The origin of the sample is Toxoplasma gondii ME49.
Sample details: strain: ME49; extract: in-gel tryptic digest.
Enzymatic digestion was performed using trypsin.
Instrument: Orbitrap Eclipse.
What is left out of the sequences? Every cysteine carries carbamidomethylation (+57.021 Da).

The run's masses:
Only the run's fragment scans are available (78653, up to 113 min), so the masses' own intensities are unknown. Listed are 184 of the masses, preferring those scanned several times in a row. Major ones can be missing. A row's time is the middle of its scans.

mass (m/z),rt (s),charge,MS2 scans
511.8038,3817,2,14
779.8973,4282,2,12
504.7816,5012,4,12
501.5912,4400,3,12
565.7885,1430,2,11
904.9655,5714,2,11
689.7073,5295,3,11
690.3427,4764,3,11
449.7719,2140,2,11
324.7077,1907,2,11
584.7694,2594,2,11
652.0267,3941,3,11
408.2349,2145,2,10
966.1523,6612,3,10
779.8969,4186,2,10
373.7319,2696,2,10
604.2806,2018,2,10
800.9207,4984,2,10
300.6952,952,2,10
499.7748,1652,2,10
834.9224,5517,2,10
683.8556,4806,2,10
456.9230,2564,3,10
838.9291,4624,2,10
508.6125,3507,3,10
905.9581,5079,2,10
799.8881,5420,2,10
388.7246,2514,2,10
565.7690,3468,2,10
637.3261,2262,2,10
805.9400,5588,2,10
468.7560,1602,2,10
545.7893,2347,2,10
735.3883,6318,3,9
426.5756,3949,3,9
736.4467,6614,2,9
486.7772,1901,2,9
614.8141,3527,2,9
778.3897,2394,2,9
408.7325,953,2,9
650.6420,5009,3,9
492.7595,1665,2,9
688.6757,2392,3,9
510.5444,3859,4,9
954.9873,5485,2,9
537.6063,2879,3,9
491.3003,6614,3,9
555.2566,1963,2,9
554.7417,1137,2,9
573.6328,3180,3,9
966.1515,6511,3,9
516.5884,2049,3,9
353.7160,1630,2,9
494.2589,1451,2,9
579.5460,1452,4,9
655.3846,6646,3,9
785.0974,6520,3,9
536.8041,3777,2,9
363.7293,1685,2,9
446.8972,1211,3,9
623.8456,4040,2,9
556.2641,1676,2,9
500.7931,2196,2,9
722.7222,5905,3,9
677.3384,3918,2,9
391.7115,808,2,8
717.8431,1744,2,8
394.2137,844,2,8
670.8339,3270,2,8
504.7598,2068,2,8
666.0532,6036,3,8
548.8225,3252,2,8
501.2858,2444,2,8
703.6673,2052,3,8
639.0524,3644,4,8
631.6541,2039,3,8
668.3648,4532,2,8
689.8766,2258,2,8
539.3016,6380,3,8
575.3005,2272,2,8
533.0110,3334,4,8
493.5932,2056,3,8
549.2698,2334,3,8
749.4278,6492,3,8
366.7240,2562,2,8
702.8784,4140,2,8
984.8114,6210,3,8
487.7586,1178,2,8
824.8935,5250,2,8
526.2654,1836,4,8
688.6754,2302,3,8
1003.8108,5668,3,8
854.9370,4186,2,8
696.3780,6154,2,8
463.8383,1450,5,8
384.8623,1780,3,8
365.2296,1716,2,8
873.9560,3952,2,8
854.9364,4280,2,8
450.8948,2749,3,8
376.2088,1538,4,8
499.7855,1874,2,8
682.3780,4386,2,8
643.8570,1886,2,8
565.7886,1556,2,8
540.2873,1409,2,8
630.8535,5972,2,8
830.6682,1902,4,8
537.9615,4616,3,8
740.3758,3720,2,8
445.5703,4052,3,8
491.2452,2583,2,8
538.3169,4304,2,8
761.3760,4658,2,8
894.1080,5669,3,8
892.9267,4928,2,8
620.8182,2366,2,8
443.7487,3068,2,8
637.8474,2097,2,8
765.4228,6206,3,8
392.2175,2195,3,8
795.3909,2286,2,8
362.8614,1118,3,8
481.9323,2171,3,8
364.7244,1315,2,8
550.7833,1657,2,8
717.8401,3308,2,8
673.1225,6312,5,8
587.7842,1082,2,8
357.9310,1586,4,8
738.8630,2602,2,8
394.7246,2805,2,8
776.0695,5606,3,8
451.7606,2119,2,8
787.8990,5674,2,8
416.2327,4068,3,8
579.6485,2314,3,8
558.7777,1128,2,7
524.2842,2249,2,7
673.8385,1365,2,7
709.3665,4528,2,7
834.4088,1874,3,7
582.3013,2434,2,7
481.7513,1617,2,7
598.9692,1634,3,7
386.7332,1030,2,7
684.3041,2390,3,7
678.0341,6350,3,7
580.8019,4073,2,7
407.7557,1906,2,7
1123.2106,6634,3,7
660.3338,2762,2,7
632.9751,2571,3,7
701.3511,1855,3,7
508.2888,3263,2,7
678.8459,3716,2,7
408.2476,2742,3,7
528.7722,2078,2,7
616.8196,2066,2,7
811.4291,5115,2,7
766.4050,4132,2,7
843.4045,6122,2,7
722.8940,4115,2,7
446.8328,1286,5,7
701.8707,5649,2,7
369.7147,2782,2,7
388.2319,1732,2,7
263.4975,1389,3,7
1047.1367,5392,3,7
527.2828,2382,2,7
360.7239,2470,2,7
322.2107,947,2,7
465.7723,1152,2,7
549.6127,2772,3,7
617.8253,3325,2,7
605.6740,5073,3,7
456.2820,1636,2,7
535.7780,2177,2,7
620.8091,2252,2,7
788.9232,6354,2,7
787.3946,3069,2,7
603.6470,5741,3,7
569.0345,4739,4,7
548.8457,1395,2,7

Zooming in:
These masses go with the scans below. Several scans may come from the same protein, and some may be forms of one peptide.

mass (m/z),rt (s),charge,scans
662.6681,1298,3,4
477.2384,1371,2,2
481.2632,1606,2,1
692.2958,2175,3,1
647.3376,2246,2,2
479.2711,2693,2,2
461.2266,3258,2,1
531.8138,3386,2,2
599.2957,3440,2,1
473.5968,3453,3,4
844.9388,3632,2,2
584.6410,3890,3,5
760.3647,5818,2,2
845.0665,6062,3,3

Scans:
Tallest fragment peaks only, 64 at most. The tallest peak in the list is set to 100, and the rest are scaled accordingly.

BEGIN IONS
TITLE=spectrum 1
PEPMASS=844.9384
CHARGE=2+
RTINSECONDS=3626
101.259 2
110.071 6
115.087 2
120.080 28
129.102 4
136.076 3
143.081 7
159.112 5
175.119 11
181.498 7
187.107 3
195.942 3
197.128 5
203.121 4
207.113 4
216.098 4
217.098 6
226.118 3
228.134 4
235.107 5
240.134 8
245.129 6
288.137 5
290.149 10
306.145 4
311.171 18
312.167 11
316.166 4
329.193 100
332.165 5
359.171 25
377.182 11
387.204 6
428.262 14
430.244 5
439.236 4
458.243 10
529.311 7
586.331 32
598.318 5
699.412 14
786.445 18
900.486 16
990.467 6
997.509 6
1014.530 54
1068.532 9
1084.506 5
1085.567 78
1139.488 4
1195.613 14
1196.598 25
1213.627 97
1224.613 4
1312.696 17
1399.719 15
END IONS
Peak assignments: y1 +R at 175.119, y3 +PG at 329.193, y4 +V at 428.262, y5 +T at 529.311, y6 +G at 586.331, y7 +L at 699.412, y8 +S at 786.445, y9 +N at 900.486, y10 +N at 1014.530, y11 +A at 1085.567, y12 +Q at 1213.627, y13 +V at 1312.696, y14 +S at 1399.719, b2 +AA at 143.081, b3 +F at 290.149, b4 +S at 377.182, b10 at 990.467, y3-NH3 at 312.167, y10-NH3 at 997.509, y11-NH3 at 1068.532, y12-H2O at 1195.613, y12-NH3 at 1196.598, y12-H2O++ at 598.318, b4-H2O at 359.171, b5-H2O at 458.243, a2 at 115.087, int SV-CO at 159.112, int SV at 187.107, int VP at 197.128, int FS-CO at 207.113, int FS-H2O at 217.098, int VQ at 228.134, int FS at 235.107, int AFS at 306.145, imm F at 120.080
Leading candidate: AAFSVQANNSLGTVPGR (very high, 99%)

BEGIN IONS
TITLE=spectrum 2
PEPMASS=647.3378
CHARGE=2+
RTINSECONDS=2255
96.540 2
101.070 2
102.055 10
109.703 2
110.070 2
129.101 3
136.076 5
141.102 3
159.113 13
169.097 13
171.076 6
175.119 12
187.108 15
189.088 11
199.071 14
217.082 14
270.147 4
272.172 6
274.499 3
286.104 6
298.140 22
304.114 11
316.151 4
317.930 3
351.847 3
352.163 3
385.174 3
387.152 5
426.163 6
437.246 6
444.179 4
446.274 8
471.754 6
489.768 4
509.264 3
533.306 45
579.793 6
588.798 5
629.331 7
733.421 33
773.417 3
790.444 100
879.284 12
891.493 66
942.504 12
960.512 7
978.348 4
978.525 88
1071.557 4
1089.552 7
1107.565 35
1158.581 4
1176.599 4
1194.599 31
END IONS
Peak assignments: y1 +R at 175.119, y4 +SAI at 446.274, y5 +S at 533.306, y7 +SL at 733.421, y8 +G at 790.444, y9 +T at 891.493, y10 +S at 978.525, y10++ at 489.768, y11 +E at 1107.565, y12 +S at 1194.599, b2 +VS at 187.108, b3 +E at 316.151, y8-NH3 at 773.417, y9-H2O++ at 437.246, y10-H2O at 960.512, y11-H2O at 1089.552, y12-H2O at 1176.599, y12-H2O++ at 588.798, b2-H2O at 169.097, b3-H2O at 298.140, b4-H2O at 385.174, a2 at 159.113, int ST-H2O at 171.076, int ST at 189.088, int SE-H2O at 199.071, int SE at 217.082, int SES-H2O at 286.104, int SES at 304.114, imm E at 102.055
Leading candidate: VSESTGSLSSAIR (very high, 99%)

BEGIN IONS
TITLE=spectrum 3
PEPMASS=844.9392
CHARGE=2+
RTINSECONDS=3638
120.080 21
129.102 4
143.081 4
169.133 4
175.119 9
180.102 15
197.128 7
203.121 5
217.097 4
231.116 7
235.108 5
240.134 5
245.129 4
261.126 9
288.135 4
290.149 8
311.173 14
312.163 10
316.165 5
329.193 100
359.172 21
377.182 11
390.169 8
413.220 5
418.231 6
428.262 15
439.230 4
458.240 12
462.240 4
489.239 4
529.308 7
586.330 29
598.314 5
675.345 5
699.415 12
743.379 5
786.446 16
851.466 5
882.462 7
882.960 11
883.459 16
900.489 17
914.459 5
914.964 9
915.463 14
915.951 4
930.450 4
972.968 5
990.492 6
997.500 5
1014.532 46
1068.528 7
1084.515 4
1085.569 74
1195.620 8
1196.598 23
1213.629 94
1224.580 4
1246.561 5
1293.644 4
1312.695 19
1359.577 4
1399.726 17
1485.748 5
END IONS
Same precursor as scan 1 and at about the same time. Recurring here: that scan's y7, y8, y9, y10, y11, y12, y13 and y14.
Peak assignments: y1 +R at 175.119, y3 +PG at 329.193, y4 +V at 428.262, y5 +T at 529.308, y6 +G at 586.330, y7 +L at 699.415, y8 +S at 786.446, y9 +N at 900.489, y10 +N at 1014.532, y11 +A at 1085.569, y12 +Q at 1213.629, y13 +V at 1312.695, y14 +S at 1399.726, b2 +AA at 143.081, b3 +F at 290.149, b4 +S at 377.182, b7 +VQA at 675.345, y3-NH3 at 312.163, y9-NH3 at 883.459, y10-NH3 at 997.500, y12-H2O at 1195.620, y12-NH3 at 1196.598, y12-H2O++ at 598.314, b4-H2O at 359.172, b5-H2O at 458.240, int VP-CO at 169.133, int VP at 197.128, int FS-H2O at 217.097, int FS at 235.108, imm F at 120.080
Leading candidate: AAFSVQANNSLGTVPGR (very high, 99%)

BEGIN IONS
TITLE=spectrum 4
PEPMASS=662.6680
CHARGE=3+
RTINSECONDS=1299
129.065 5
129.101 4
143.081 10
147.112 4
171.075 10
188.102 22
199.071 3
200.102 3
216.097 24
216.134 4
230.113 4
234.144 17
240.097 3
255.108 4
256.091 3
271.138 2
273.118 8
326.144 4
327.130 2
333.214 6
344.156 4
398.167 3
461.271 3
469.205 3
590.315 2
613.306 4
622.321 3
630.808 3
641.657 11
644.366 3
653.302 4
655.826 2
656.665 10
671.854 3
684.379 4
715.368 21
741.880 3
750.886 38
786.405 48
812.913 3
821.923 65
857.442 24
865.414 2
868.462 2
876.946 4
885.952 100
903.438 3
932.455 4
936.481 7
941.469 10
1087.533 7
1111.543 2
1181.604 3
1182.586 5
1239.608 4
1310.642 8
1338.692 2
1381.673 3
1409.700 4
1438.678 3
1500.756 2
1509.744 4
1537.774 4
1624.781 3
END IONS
Peak assignments: y1 +K at 147.112, y2 +S at 234.144, y3 +V at 333.214, y4 +Q at 461.271, y5 +E at 590.315, y8 +PSE at 903.438, y10 +PS at 1087.533, y11++ +R at 622.321, y12++ +V at 671.854, y13++ +S at 715.368, y14 +A at 1500.756, y14++ at 750.886, y15++ +A at 786.405, y16++ +A at 821.923, y17++ +A at 857.442, y18++ +G at 885.952, y19++ +T at 936.481, b2 +NT at 216.097, b3 +G at 273.118, b4 +A at 344.156, b18++ at 876.946, y1-H2O at 129.101, y2-H2O at 216.134, y11-H2O++ at 613.306, y14-H2O++ at 741.880, y16-H2O++ at 812.913, b2-NH3 at 199.071, b3-H2O at 255.108, b3-NH3 at 256.091, b4-H2O at 326.144, b4-NH3 at 327.130, b5-NH3 at 398.167, b6-NH3 at 469.205, a2 at 188.102, parent-H2O+++ at 656.665, int GA at 129.065, int AA at 143.081, int GAA at 200.102, int TGA at 230.113, int GAAA at 271.138
Leading candidate: NTGAAAASVRPSPSEEQVSK (very high, 99%)

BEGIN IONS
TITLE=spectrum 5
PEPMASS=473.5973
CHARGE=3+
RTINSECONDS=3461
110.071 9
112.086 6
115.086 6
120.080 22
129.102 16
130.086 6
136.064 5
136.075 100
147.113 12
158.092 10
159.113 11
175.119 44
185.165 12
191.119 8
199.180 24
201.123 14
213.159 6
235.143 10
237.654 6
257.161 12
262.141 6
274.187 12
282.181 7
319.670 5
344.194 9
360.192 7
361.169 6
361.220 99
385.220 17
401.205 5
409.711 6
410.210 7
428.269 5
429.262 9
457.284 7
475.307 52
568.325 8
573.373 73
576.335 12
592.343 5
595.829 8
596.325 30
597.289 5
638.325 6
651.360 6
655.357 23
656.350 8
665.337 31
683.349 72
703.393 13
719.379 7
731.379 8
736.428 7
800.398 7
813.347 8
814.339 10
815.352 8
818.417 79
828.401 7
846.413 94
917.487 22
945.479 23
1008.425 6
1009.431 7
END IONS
Peak assignments: y1 +R at 175.119, y2 +V at 274.187, y3 +S at 361.220, y4++ +L at 237.654, y5 +V at 573.373, y6 +Y at 736.428, y11++ at 595.829, b3 +DLR at 385.220, b6 +PGG at 596.325, b7 +S at 683.349, b8 +Y at 846.413, b9 +V at 945.479, y1-NH3 at 158.092, y2-NH3 at 257.161, y3-NH3 at 344.194, y4-NH3 at 457.284, b7-H2O at 665.337, b8-H2O at 828.401, a2 at 201.123, a7 at 655.357, a8 at 818.417, a9 at 917.487, int VL-CO at 185.165, int VL at 213.159, imm R-NH3 at 112.086, imm Y at 136.075
Leading candidate: DLRPGGSYVLSVR (very high, 99%)

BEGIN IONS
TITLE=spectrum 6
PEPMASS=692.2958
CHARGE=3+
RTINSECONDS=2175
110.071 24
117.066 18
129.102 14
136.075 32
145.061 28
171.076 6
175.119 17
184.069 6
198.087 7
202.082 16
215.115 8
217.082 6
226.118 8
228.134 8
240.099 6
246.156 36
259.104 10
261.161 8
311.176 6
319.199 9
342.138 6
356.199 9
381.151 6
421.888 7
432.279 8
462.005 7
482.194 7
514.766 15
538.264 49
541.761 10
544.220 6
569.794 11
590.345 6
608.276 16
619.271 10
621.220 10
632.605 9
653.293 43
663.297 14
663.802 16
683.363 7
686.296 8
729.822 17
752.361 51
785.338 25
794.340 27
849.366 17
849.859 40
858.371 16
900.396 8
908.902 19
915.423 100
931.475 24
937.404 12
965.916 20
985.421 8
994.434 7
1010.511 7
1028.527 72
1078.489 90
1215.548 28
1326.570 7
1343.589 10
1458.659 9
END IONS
Peak assignments: y1 +R at 175.119, y2 +A at 246.156, y4 +YE at 538.264, y5 +D at 653.293, y6 +V at 752.361, y7 +Y at 915.423, y8 +Y at 1078.489, y9 +H at 1215.548, y9++ at 608.276, y10 +Q at 1343.589, y11++ +D at 729.822, y12++ +E at 794.340, y13++ +Q at 858.371, y14++ +T at 908.902, y15++ +G at 937.404, y16++ +G at 965.916, y17++ +G at 994.434, b2 +SG at 145.061, b3 +G at 202.082, b4 +G at 259.104, y10-NH3 at 1326.570, y10-H2O++ at 663.297, y10-NH3++ at 663.802, y12-H2O++ at 785.338, y13-H2O++ at 849.366, y13-NH3++ at 849.859, y17-H2O++ at 985.421, b3-H2O at 184.069, b5-H2O at 342.138, a2 at 117.066, parent-H2O+++ at 686.296, int DQH at 381.151, int DQHY at 544.220, imm H at 110.071, imm Y at 136.075
Leading candidate: SGGGTQEDQHYYVDYEAR (very high, 99%)

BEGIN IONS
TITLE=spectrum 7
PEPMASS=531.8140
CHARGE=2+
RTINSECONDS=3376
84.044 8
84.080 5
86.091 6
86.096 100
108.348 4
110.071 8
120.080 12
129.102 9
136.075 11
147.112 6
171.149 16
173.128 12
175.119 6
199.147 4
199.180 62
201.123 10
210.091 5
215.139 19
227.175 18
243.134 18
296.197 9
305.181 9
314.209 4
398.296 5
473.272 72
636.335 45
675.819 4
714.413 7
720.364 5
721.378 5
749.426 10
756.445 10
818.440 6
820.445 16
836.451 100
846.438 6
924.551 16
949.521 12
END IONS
Peak assignments: y1 +K at 147.112, y3 +GT at 305.181, y5 +PA at 473.272, y6 +Y at 636.335, y7 +I at 749.426, y8 +S at 836.451, y9 +L at 949.521, b2 +LL at 227.175, b3 +S at 314.209, y1-H2O at 129.102, y8-H2O at 818.440, b3-H2O at 296.197, a2 at 199.180, int LS-CO at 173.128, int LS at 201.123, imm K-NH3 at 84.080, imm L/I at 86.096, imm Y at 136.075
Leading candidate: LLSIYPAGTK (very high, 99%)

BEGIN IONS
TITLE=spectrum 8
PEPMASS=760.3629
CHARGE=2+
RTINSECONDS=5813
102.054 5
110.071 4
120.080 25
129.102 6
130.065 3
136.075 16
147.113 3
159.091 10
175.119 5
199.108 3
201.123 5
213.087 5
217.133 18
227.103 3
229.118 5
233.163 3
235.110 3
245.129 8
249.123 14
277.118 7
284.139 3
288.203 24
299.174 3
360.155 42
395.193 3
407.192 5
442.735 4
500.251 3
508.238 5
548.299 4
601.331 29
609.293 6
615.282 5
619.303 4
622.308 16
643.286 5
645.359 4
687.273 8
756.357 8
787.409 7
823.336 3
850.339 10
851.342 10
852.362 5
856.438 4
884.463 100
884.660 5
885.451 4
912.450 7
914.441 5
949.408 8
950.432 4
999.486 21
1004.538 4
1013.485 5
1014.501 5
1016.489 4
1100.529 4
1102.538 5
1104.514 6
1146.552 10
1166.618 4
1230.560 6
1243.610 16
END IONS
Peak assignments: y1 +R at 175.119, y2 +L at 288.203, y5 +PTD at 601.331, y6 +W at 787.409, y7 +P at 884.463, y7++ at 442.735, y8 +D at 999.486, y8++ at 500.251, y9 +F at 1146.552, y10 +P at 1243.610, y10++ at 622.308, b2 +FE at 277.118, a2 at 249.123, int PT at 199.108, int DL-CO at 201.123, int DP at 213.087, int PF-CO at 217.133, int EP at 227.103, int DL at 229.118, int PF at 245.129, int PW at 284.139, int PFD at 360.155, int PFDPW at 643.286, imm E at 102.054, imm F at 120.080, imm W at 159.091
Leading candidate: FEPFDPWPTDLR (very high, 99%)

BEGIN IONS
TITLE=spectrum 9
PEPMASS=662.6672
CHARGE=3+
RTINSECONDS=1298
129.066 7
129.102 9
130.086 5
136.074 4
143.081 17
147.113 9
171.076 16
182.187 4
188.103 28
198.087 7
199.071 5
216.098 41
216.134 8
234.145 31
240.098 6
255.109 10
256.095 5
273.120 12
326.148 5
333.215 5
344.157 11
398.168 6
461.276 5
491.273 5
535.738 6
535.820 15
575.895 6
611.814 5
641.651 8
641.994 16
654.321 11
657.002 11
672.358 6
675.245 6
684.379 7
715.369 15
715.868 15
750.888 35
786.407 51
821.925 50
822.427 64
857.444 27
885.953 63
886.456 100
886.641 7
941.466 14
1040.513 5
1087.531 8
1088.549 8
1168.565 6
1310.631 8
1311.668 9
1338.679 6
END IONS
Same precursor as scan 4 and at about the same time. The peaks in common include scan 4's y4, y10, y13++, y14++, y15++, y16++, y17++ and y18++.
Peak assignments: y1 +K at 147.113, y2 +S at 234.145, y3 +V at 333.215, y4 +Q at 461.276, y10 at 1087.531, y13++ +SVR at 715.369, y14++ +A at 750.888, y15++ +A at 786.407, y16++ +A at 821.925, y17++ +A at 857.444, y18++ +G at 885.953, b2 +NT at 216.098, b3 +G at 273.120, b4 +A at 344.157, y1-H2O at 129.102, y1-NH3 at 130.086, y2-H2O at 216.134, b2-H2O at 198.087, b2-NH3 at 199.071, b3-H2O at 255.109, b3-NH3 at 256.095, b4-H2O at 326.148, b5-NH3 at 398.168, a2 at 188.103, int GA at 129.066, int AA at 143.081, y13++ isotope at 715.868, y16++ isotope at 822.427, y18++ isotope at 886.456
Leading candidate: NTGAAAASVRPSPSEEQVSK (very high, 99%)

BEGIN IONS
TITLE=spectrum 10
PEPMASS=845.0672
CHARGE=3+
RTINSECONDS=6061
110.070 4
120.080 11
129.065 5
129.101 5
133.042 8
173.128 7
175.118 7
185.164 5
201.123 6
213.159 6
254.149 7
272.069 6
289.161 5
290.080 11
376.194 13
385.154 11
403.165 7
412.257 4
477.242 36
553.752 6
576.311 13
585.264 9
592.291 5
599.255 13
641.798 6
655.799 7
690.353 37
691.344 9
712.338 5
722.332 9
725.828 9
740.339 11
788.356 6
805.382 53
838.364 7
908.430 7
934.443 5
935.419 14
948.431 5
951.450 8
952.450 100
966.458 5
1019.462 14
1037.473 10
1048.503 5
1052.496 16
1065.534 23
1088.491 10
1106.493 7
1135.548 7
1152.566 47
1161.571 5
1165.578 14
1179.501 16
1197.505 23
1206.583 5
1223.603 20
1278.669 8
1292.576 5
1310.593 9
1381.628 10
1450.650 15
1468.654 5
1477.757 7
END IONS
Peak assignments: y1 +R at 175.118, y2 +N at 289.161, y3 +S at 376.194, y4 +T at 477.242, y5 +V at 576.311, y6 +N at 690.353, y7 +D at 805.382, y8 +F at 952.450, y9 +L at 1065.534, y10 +S at 1152.566, y11 +A at 1223.603, b2 +EC at 290.080, b3 +L at 403.165, b6 +LSH at 740.339, b9 +PEA at 1037.473, b10 +C at 1197.505, b10++ at 599.255, b11 +L at 1310.593, b11++ at 655.799, b12 +A at 1381.628, b13 +S at 1468.654, y7-NH3 at 788.356, y8-H2O at 934.443, y8-NH3 at 935.419, y9-NH3 at 1048.503, y10-NH3 at 1135.548, y11-NH3 at 1206.583, b2-H2O at 272.069, b3-H2O at 385.154, b6-H2O at 722.332, b8-H2O at 948.431, b9-H2O at 1019.462, b10-H2O at 1179.501, b11-H2O at 1292.576, b13-H2O at 1450.650, b13-H2O++ at 725.828, int LS-CO at 173.128, int LS at 201.123, imm H at 110.070, imm F at 120.080, imm C(cam) at 133.042
Leading candidate: ECLLSHPEACLASLFDNVTSNR (very high, 99%)

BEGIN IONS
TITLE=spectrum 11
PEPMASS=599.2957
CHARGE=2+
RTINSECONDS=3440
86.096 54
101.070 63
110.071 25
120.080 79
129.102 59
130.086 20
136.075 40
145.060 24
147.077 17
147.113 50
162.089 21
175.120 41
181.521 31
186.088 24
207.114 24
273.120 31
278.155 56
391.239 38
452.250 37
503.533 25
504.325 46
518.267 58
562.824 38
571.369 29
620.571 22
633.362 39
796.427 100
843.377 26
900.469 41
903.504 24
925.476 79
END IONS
Peak assignments: y1 +K at 147.113, y2 +M at 278.155, y3 +L at 391.239, y4 +L at 504.325, y5 +E at 633.362, y6 +Y at 796.427, y7 +E at 925.476, b2 +SG at 145.060, b3 +Q at 273.120, y1-H2O at 129.102, y1-NH3 at 130.086, y8-H2O++ at 518.267, int GQ at 186.088, imm L/I at 86.096, imm Q at 101.070, imm Y at 136.075
Leading candidate: SGQEYELLMK (very high, 99%)

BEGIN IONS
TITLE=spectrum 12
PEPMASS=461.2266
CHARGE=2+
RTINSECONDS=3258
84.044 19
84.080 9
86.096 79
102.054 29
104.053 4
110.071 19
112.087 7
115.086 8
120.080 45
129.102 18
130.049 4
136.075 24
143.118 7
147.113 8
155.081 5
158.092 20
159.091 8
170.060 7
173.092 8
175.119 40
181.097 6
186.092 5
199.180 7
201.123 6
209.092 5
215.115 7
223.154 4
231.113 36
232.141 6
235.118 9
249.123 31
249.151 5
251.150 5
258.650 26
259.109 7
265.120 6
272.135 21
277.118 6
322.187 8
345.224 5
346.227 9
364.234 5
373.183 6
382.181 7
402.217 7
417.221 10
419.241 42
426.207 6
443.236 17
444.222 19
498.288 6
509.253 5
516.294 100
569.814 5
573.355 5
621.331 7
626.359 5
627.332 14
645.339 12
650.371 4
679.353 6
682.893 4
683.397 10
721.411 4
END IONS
Peak assignments: y1 +R at 175.119, y2 +F at 322.187, y3 +P at 419.241, y4 +P at 516.294, y4++ at 258.650, y5 +E at 645.339, b2 +EF at 277.118, y1-NH3 at 158.092, y3-NH3 at 402.217, y5-H2O at 627.332, b2-H2O at 259.109, a1 at 102.054, a2 at 249.123, imm E-H2O at 84.044, imm R-NH3 at 112.087, imm F at 120.080
Leading candidate: EFEPPFR (very high, 99%)

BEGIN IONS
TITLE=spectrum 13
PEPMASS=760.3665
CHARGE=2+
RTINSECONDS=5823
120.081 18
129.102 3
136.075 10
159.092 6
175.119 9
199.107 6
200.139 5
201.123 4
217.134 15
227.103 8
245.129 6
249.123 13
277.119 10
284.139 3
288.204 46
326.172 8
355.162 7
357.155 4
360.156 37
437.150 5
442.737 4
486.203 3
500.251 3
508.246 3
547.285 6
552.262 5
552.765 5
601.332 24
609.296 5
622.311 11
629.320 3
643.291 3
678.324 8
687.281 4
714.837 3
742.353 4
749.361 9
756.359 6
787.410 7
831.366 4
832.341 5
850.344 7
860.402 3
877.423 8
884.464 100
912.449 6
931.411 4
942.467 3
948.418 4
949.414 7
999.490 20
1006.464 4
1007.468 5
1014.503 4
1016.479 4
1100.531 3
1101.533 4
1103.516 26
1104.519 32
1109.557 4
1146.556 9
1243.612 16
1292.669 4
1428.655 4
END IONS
The same precursor as scan 8 and at about the same time. Shared peaks include that scan's y6, y7, y7++, y8, y8++, y9, y10 and y10++.
Peak assignments: y1 +R at 175.119, y2 +L at 288.204, y5 +PTD at 601.332, y6 +W at 787.410, y7 +P at 884.464, y7++ at 442.737, y8 +D at 999.490, y8++ at 500.251, y9 +F at 1146.556, y10 +P at 1243.612, y10++ at 622.311, b2 +FE at 277.119, y11-NH3++ at 678.324, a2 at 249.123, int PT at 199.107, int PF-CO at 217.134, int EP at 227.103, int PF at 245.129, int PW at 284.139, int PFD at 360.156, int PFDPW at 643.291, imm F at 120.081, imm W at 159.092
Leading candidate: FEPFDPWPTDLR (very high, 99%)

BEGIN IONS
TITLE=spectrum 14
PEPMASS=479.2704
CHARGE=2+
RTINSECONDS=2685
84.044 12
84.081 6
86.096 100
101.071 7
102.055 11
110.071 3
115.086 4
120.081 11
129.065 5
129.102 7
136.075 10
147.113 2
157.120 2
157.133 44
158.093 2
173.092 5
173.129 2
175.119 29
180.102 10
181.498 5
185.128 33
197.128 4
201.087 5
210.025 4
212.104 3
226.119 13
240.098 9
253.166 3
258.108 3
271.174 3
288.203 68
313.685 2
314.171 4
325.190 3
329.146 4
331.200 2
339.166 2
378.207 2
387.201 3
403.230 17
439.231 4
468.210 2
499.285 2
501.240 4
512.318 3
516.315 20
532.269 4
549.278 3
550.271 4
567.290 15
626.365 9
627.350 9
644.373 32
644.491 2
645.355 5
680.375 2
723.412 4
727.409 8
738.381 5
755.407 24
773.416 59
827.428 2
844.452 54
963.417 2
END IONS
Peak assignments: y1 +R at 175.119, y2 +L at 288.203, y3 +D at 403.230, y4 +L at 516.315, y5 +Q at 644.373, y6 +E at 773.416, y7 +A at 844.452, b2 +LA at 185.128, b3 +E at 314.171, y1-NH3 at 158.093, y2-NH3 at 271.174, y4-NH3 at 499.285, y5-H2O at 626.365, y5-NH3 at 627.350, y5-H2O++ at 313.685, y6-H2O at 755.407, y6-H2O++ at 378.207, y7-NH3 at 827.428, a2 at 157.133, int AE-CO at 173.092, int AE at 201.087, int EQ-H2O at 240.098, int EQ at 258.108, int AEQ at 329.146, imm E-H2O at 84.044, imm L/I at 86.096, imm Q at 101.071, imm E at 102.055
Leading candidate: LAEQLDLR (very high, 99%)

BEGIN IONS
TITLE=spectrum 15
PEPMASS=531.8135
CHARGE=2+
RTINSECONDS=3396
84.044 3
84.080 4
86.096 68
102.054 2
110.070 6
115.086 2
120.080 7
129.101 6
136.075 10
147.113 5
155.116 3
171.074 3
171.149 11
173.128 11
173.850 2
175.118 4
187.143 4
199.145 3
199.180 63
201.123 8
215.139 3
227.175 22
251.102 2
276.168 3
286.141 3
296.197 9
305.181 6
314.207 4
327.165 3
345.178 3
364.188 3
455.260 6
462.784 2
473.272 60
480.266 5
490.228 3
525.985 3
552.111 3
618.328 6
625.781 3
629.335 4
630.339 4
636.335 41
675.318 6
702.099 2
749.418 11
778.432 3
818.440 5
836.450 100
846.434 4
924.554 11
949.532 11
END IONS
The same precursor as scan 7 and at about the same time. Shared peaks include scan 7's b3, y1, y3, y5, y6, y7, y8 and y9.
Peak assignments: y1 +K at 147.113, y3 +GT at 305.181, y5 +PA at 473.272, y6 +Y at 636.335, y7 +I at 749.418, y8 +S at 836.450, y9 +L at 949.532, b2 +LL at 227.175, b3 +S at 314.207, y1-H2O at 129.101, y5-H2O at 455.260, y6-H2O at 618.328, y8-H2O at 818.440, b3-H2O at 296.197, a2 at 199.180, int LS-CO at 173.128, int LS at 201.123, int PAGT at 327.165, int SIY at 364.188, imm K-NH3 at 84.080, imm L/I at 86.096, imm Y at 136.075
Leading candidate: LLSIYPAGTK (very high, 99%)

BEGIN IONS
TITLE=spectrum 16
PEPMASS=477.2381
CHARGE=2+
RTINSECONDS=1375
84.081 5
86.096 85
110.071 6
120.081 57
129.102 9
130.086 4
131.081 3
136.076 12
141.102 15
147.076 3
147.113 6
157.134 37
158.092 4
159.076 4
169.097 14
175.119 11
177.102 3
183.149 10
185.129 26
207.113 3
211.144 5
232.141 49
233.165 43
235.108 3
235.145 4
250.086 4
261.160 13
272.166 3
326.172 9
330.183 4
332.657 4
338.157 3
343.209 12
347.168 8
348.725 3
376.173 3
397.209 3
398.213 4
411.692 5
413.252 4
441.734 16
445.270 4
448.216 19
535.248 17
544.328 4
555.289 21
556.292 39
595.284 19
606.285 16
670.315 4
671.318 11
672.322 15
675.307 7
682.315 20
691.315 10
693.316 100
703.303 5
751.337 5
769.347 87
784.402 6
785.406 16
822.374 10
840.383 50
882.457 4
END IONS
Peak assignments: y1 +R at 175.119, y2 +G at 232.141, y3 +D at 347.168, y4 +T at 448.216, y5 +F at 595.284, y6 +S at 682.315, y7 +S at 769.347, y8 +A at 840.383, b2 +LA at 185.129, y1-NH3 at 158.092, y6-H2O++ at 332.657, y7-H2O at 751.337, y7-H2O++ at 376.173, y8-H2O at 822.374, y8-H2O++ at 411.692, a2 at 157.134, int AS-CO at 131.081, int AS at 159.076, int SF-CO at 207.113, int SF at 235.108, imm L/I at 86.096, imm F at 120.081
Leading candidate: LASSFTDGR (very high, 98%)
Likely co-fragmented peptide: APLDPDAPR, 2+, precursor 476.25. Ions: b2 at 169.097, y3 at 343.209, b4 at 397.209, y5 at 555.289, y6 at 670.315

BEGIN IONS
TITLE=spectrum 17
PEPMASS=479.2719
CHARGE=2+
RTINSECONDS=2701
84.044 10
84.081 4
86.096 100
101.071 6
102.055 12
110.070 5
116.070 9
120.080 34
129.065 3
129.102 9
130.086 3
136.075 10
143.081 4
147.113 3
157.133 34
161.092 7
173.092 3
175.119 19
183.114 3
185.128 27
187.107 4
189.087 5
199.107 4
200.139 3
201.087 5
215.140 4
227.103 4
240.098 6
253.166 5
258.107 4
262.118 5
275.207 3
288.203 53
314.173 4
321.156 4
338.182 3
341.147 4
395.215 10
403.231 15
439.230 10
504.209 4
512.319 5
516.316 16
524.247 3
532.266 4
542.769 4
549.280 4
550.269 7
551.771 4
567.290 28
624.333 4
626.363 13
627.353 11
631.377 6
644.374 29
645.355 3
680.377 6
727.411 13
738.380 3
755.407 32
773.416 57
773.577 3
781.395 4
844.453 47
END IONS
Same precursor as scan 14 and at about the same time. Recurring here: that scan's b3, y1, y2, y3, y4, y5, y6 and y7.
Peak assignments: y1 +R at 175.119, y2 +L at 288.203, y3 +D at 403.231, y4 +L at 516.316, y5 +Q at 644.374, y6 +E at 773.416, y7 +A at 844.453, b2 +LA at 185.128, b3 +E at 314.173, y5-H2O at 626.363, y5-NH3 at 627.353, y6-H2O at 755.407, a2 at 157.133, int AE-CO at 173.092, int AE at 201.087, int EQ-H2O at 240.098, int EQ at 258.107, imm E-H2O at 84.044, imm L/I at 86.096, imm Q at 101.071, imm E at 102.055
Leading candidate: LAEQLDLR (very high, 99%)

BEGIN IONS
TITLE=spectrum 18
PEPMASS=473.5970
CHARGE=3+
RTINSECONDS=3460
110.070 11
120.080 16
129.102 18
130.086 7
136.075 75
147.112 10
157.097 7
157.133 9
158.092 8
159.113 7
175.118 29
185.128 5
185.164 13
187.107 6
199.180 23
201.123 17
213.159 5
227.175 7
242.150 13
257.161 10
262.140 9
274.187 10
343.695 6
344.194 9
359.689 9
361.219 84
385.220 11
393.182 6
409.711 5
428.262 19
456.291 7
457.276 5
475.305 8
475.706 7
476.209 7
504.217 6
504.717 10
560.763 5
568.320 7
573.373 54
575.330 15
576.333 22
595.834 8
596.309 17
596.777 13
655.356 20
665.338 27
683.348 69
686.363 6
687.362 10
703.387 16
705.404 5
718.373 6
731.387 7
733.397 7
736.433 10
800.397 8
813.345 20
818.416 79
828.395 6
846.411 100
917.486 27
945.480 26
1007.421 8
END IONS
The same precursor as scan 5 and at about the same time. Recurring here: scan 5's b8, b9, y1, y2, y3, y5, y6 and y11++.
Peak assignments: y1 +R at 175.118, y2 +V at 274.187, y3 +S at 361.219, y5 +VL at 573.373, y6 +Y at 736.433, y11++ at 595.834, b3 +DLR at 385.220, b6 +PGG at 596.309, b7 +S at 683.348, b8 +Y at 846.411, b9 +V at 945.480, y1-NH3 at 158.092, y2-NH3 at 257.161, y3-NH3 at 344.194, y4-H2O at 456.291, y4-NH3 at 457.276, b7-H2O at 665.338, b8-H2O at 828.395, a2 at 201.123, a6 at 568.320, a7 at 655.356, a8 at 818.416, a9 at 917.486, int SV-CO at 159.113, int VL-CO at 185.164, int SV at 187.107, int VL at 213.159, imm Y at 136.075
Leading candidate: DLRPGGSYVLSVR (very high, 99%)

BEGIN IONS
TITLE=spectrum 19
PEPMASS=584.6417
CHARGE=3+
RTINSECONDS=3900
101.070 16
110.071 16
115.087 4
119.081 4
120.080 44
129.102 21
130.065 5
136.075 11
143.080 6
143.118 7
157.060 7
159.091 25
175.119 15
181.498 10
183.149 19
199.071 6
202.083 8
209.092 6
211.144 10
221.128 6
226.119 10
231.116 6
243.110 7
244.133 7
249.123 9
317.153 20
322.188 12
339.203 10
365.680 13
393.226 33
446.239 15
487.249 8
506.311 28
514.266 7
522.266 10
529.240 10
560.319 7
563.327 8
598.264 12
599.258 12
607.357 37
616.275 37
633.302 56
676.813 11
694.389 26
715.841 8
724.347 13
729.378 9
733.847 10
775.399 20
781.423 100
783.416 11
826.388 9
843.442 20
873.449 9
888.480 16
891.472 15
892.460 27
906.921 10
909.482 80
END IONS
Peak assignments: y1 +R at 175.119, y2 +F at 322.188, y3 +A at 393.226, y4 +L at 506.311, y5 +T at 607.357, y6 +S at 694.389, y7 +S at 781.423, y8 +Q at 909.482, y10++ +PL at 560.319, b2 +DK at 244.133, b5 +FNQ at 633.302, b5++ at 317.153, b6++ +P at 365.680, b7 +L at 843.442, y8-H2O at 891.472, y8-NH3 at 892.460, y8-H2O++ at 446.239, b2-H2O at 226.119, b5-NH3 at 616.275, int PL-CO at 183.149, int PL at 211.144, int NQ at 243.110, int QPL at 339.203, imm Q at 101.070, imm F at 120.080
Leading candidate: DKFNQPLQSSTLAFR (very high, 99%)

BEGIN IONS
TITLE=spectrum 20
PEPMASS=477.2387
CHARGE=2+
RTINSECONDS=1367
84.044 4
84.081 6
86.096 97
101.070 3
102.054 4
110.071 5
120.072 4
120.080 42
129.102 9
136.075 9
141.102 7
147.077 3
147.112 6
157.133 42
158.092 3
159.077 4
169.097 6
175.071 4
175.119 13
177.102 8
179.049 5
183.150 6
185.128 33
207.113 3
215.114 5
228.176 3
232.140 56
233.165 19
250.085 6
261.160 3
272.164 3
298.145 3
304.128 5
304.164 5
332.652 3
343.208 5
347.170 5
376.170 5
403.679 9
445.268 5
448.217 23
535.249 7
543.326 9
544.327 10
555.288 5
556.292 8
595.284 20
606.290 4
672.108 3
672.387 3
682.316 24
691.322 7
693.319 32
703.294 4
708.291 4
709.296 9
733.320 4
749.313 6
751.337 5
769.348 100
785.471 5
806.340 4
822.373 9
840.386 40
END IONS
The same precursor as scan 16 and at about the same time. The peaks in common include that scan's y1, y2, y3, y4, y5, y6, y7 and y8.
Peak assignments: y1 +R at 175.119, y2 +G at 232.140, y3 +D at 347.170, y4 +T at 448.217, y5 +F at 595.284, y5++ at 298.145, y6 +S at 682.316, y7 +S at 769.348, y8 +A at 840.386, b2 +LA at 185.128, b3 +S at 272.164, y1-NH3 at 158.092, y2-NH3 at 215.114, y7-H2O at 751.337, y7-H2O++ at 376.170, y8-H2O at 822.373, a2 at 157.133, int SS-CO at 147.077, int AS at 159.077, int SS at 175.071, imm L/I at 86.096, imm F at 120.080
Leading candidate: LASSFTDGR (very high, 99%)

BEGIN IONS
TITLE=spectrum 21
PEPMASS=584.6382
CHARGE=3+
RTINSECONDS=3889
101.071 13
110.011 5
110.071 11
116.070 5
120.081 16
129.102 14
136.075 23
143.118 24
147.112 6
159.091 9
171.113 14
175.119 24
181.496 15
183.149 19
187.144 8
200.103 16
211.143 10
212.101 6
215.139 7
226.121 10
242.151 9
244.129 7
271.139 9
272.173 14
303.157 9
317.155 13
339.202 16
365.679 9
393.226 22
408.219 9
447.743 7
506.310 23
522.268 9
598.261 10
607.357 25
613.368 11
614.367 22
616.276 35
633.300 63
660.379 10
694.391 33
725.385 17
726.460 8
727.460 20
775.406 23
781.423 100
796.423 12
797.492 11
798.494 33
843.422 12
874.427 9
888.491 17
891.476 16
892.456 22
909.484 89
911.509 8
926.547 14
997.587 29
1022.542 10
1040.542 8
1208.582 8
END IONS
The same precursor as scan 19 and at about the same time. The peaks in common include scan 19's b6++, y1, y3, y4, y5, y6, y7 and y8.
Peak assignments: y1 +R at 175.119, y3 +AF at 393.226, y4 +L at 506.310, y5 +T at 607.357, y6 +S at 694.391, y7 +S at 781.423, y8 +Q at 909.484, b2 +DK at 244.129, b5 +FNQ at 633.300, b5++ at 317.155, b6++ +P at 365.679, y8-H2O at 891.476, y8-NH3 at 892.456, b2-H2O at 226.121, b5-NH3 at 616.276, int PL-CO at 183.149, int TL-CO at 187.144, int PL at 211.143, int TL at 215.139, int LQ at 242.151, int QPL at 339.202, imm Q at 101.071, imm F at 120.081
Leading candidate: DKFNQPLQSSTLAFR (high, 90%)

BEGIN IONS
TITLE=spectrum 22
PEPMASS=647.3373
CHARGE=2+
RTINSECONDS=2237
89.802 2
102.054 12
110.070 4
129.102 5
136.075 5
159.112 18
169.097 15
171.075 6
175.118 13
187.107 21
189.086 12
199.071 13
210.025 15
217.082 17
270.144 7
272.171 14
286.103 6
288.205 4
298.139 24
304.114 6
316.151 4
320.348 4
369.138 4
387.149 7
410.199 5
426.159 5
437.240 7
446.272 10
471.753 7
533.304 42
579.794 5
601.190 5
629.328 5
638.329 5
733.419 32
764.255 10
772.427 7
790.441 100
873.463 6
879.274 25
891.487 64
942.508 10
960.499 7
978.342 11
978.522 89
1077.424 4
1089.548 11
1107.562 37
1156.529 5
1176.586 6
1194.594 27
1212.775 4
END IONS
The same precursor as scan 2 and at about the same time. The peaks in common include that scan's y4, y5, y7, y8, y9, y10, y11 and y12.
Peak assignments: y1 +R at 175.118, y2 +I at 288.205, y4 +SA at 446.272, y5 +S at 533.304, y7 +SL at 733.419, y8 +G at 790.441, y9 +T at 891.487, y10 +S at 978.522, y11 +E at 1107.562, y12 +S at 1194.594, b2 +VS at 187.107, b3 +E at 316.151, y8-H2O at 772.427, y9-H2O++ at 437.240, y11-H2O at 1089.548, y12-H2O at 1176.586, b2-H2O at 169.097, b3-H2O at 298.139, a2 at 159.112, parent-H2O++ at 638.329, int ST-H2O at 171.075, int ST at 189.086, int SE-H2O at 199.071, int SE at 217.082, int SES-H2O at 286.103, int SES at 304.114, imm E at 102.054
Leading candidate: VSESTGSLSSAIR (very high, 99%)

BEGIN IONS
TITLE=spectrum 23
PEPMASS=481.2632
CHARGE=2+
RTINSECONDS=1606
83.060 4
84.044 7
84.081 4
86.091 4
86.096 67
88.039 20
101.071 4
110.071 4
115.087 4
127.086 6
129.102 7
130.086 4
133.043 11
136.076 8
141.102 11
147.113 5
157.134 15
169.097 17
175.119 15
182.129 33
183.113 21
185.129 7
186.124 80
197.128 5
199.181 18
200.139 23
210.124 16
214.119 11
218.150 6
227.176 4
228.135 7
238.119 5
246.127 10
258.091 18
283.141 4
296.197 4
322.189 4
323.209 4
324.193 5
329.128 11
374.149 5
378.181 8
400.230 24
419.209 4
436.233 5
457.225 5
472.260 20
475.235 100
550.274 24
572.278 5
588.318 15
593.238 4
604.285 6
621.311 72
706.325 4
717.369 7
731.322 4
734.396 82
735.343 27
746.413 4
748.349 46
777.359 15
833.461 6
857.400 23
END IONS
Peak assignments: y1 +R at 175.119, y2 +F at 322.189, y3 +N at 436.233, y4 +N at 550.274, y5 +A at 621.311, y6 +I at 734.396, y7 +V at 833.461, b2 +QV at 228.135, y3-NH3 at 419.209, y5-NH3 at 604.285, y6-NH3 at 717.369, b2-H2O at 210.124, b3-H2O at 323.209, b3-NH3 at 324.193, a1 at 101.071, a2 at 200.139, parent-H2O++ at 472.260, imm Q-NH3 at 84.044, imm L/I at 86.096
Leading candidate: QVIANNFR (very high, 99%)

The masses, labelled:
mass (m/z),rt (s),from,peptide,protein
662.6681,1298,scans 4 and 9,NTGAAAASVRPSPSEEQVSK,Bacterial alpha-2-macroglobulin MG10 domain-containing protein (S8EWM8)
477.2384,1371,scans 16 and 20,LASSFTDGR,Bacterial alpha-2-macroglobulin MG10 domain-containing protein (S8EWM8)
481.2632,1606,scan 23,QVIANNFR,Bacterial alpha-2-macroglobulin MG10 domain-containing protein (S8EWM8)
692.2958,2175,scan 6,SGGGTQEDQHYYVDYEAR,Bacterial alpha-2-macroglobulin MG10 domain-containing protein (S8EWM8)
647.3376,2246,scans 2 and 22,VSESTGSLSSAIR,Bacterial alpha-2-macroglobulin MG10 domain-containing protein (S8EWM8)
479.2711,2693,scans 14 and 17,LAEQLDLR,Bacterial alpha-2-macroglobulin MG10 domain-containing protein (S8EWM8)
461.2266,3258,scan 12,EFEPPFR,Bacterial alpha-2-macroglobulin MG10 domain-containing protein (S8EWM8)
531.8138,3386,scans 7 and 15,LLSIYPAGTK,Bacterial alpha-2-macroglobulin MG10 domain-containing protein (S8EWM8)
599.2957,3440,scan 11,SGQEYELLMK,Bacterial alpha-2-macroglobulin MG10 domain-containing protein (S8EWM8)
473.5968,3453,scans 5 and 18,DLRPGGSYVLSVR,Bacterial alpha-2-macroglobulin MG10 domain-containing protein (S8EWM8)
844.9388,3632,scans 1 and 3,AAFSVQANNSLGTVPGR,Bacterial alpha-2-macroglobulin MG10 domain-containing protein (S8EWM8)
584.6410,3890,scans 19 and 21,DKFNQPLQSSTLAFR,Bacterial alpha-2-macroglobulin MG10 domain-containing protein (S8EWM8)
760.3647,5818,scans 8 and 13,FEPFDPWPTDLR,Bacterial alpha-2-macroglobulin MG10 domain-containing protein (S8EWM8)
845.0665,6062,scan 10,ECLLSHPEACLASLFDNVTSNR,Bacterial alpha-2-macroglobulin MG10 domain-containing protein (S8EWM8)

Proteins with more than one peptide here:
- Scans 1, 2, 3, 4, 5, 6, 7, 8, 9, 10, 11, 12, 13, 14, 15, 16, 17, 18, 19, 20, 21, 22 and 23: 14 peptides of Bacterial alpha-2-macroglobulin MG10 domain-containing protein (TGME49_288000, S8EWM8). These scans cover residues 96-108, 110-129, 176-192, 228-244, 255-266, 314-322, 376-393, 440-449, 650-657, 683-695, 702-716 and 780-809 of its 2983 residues.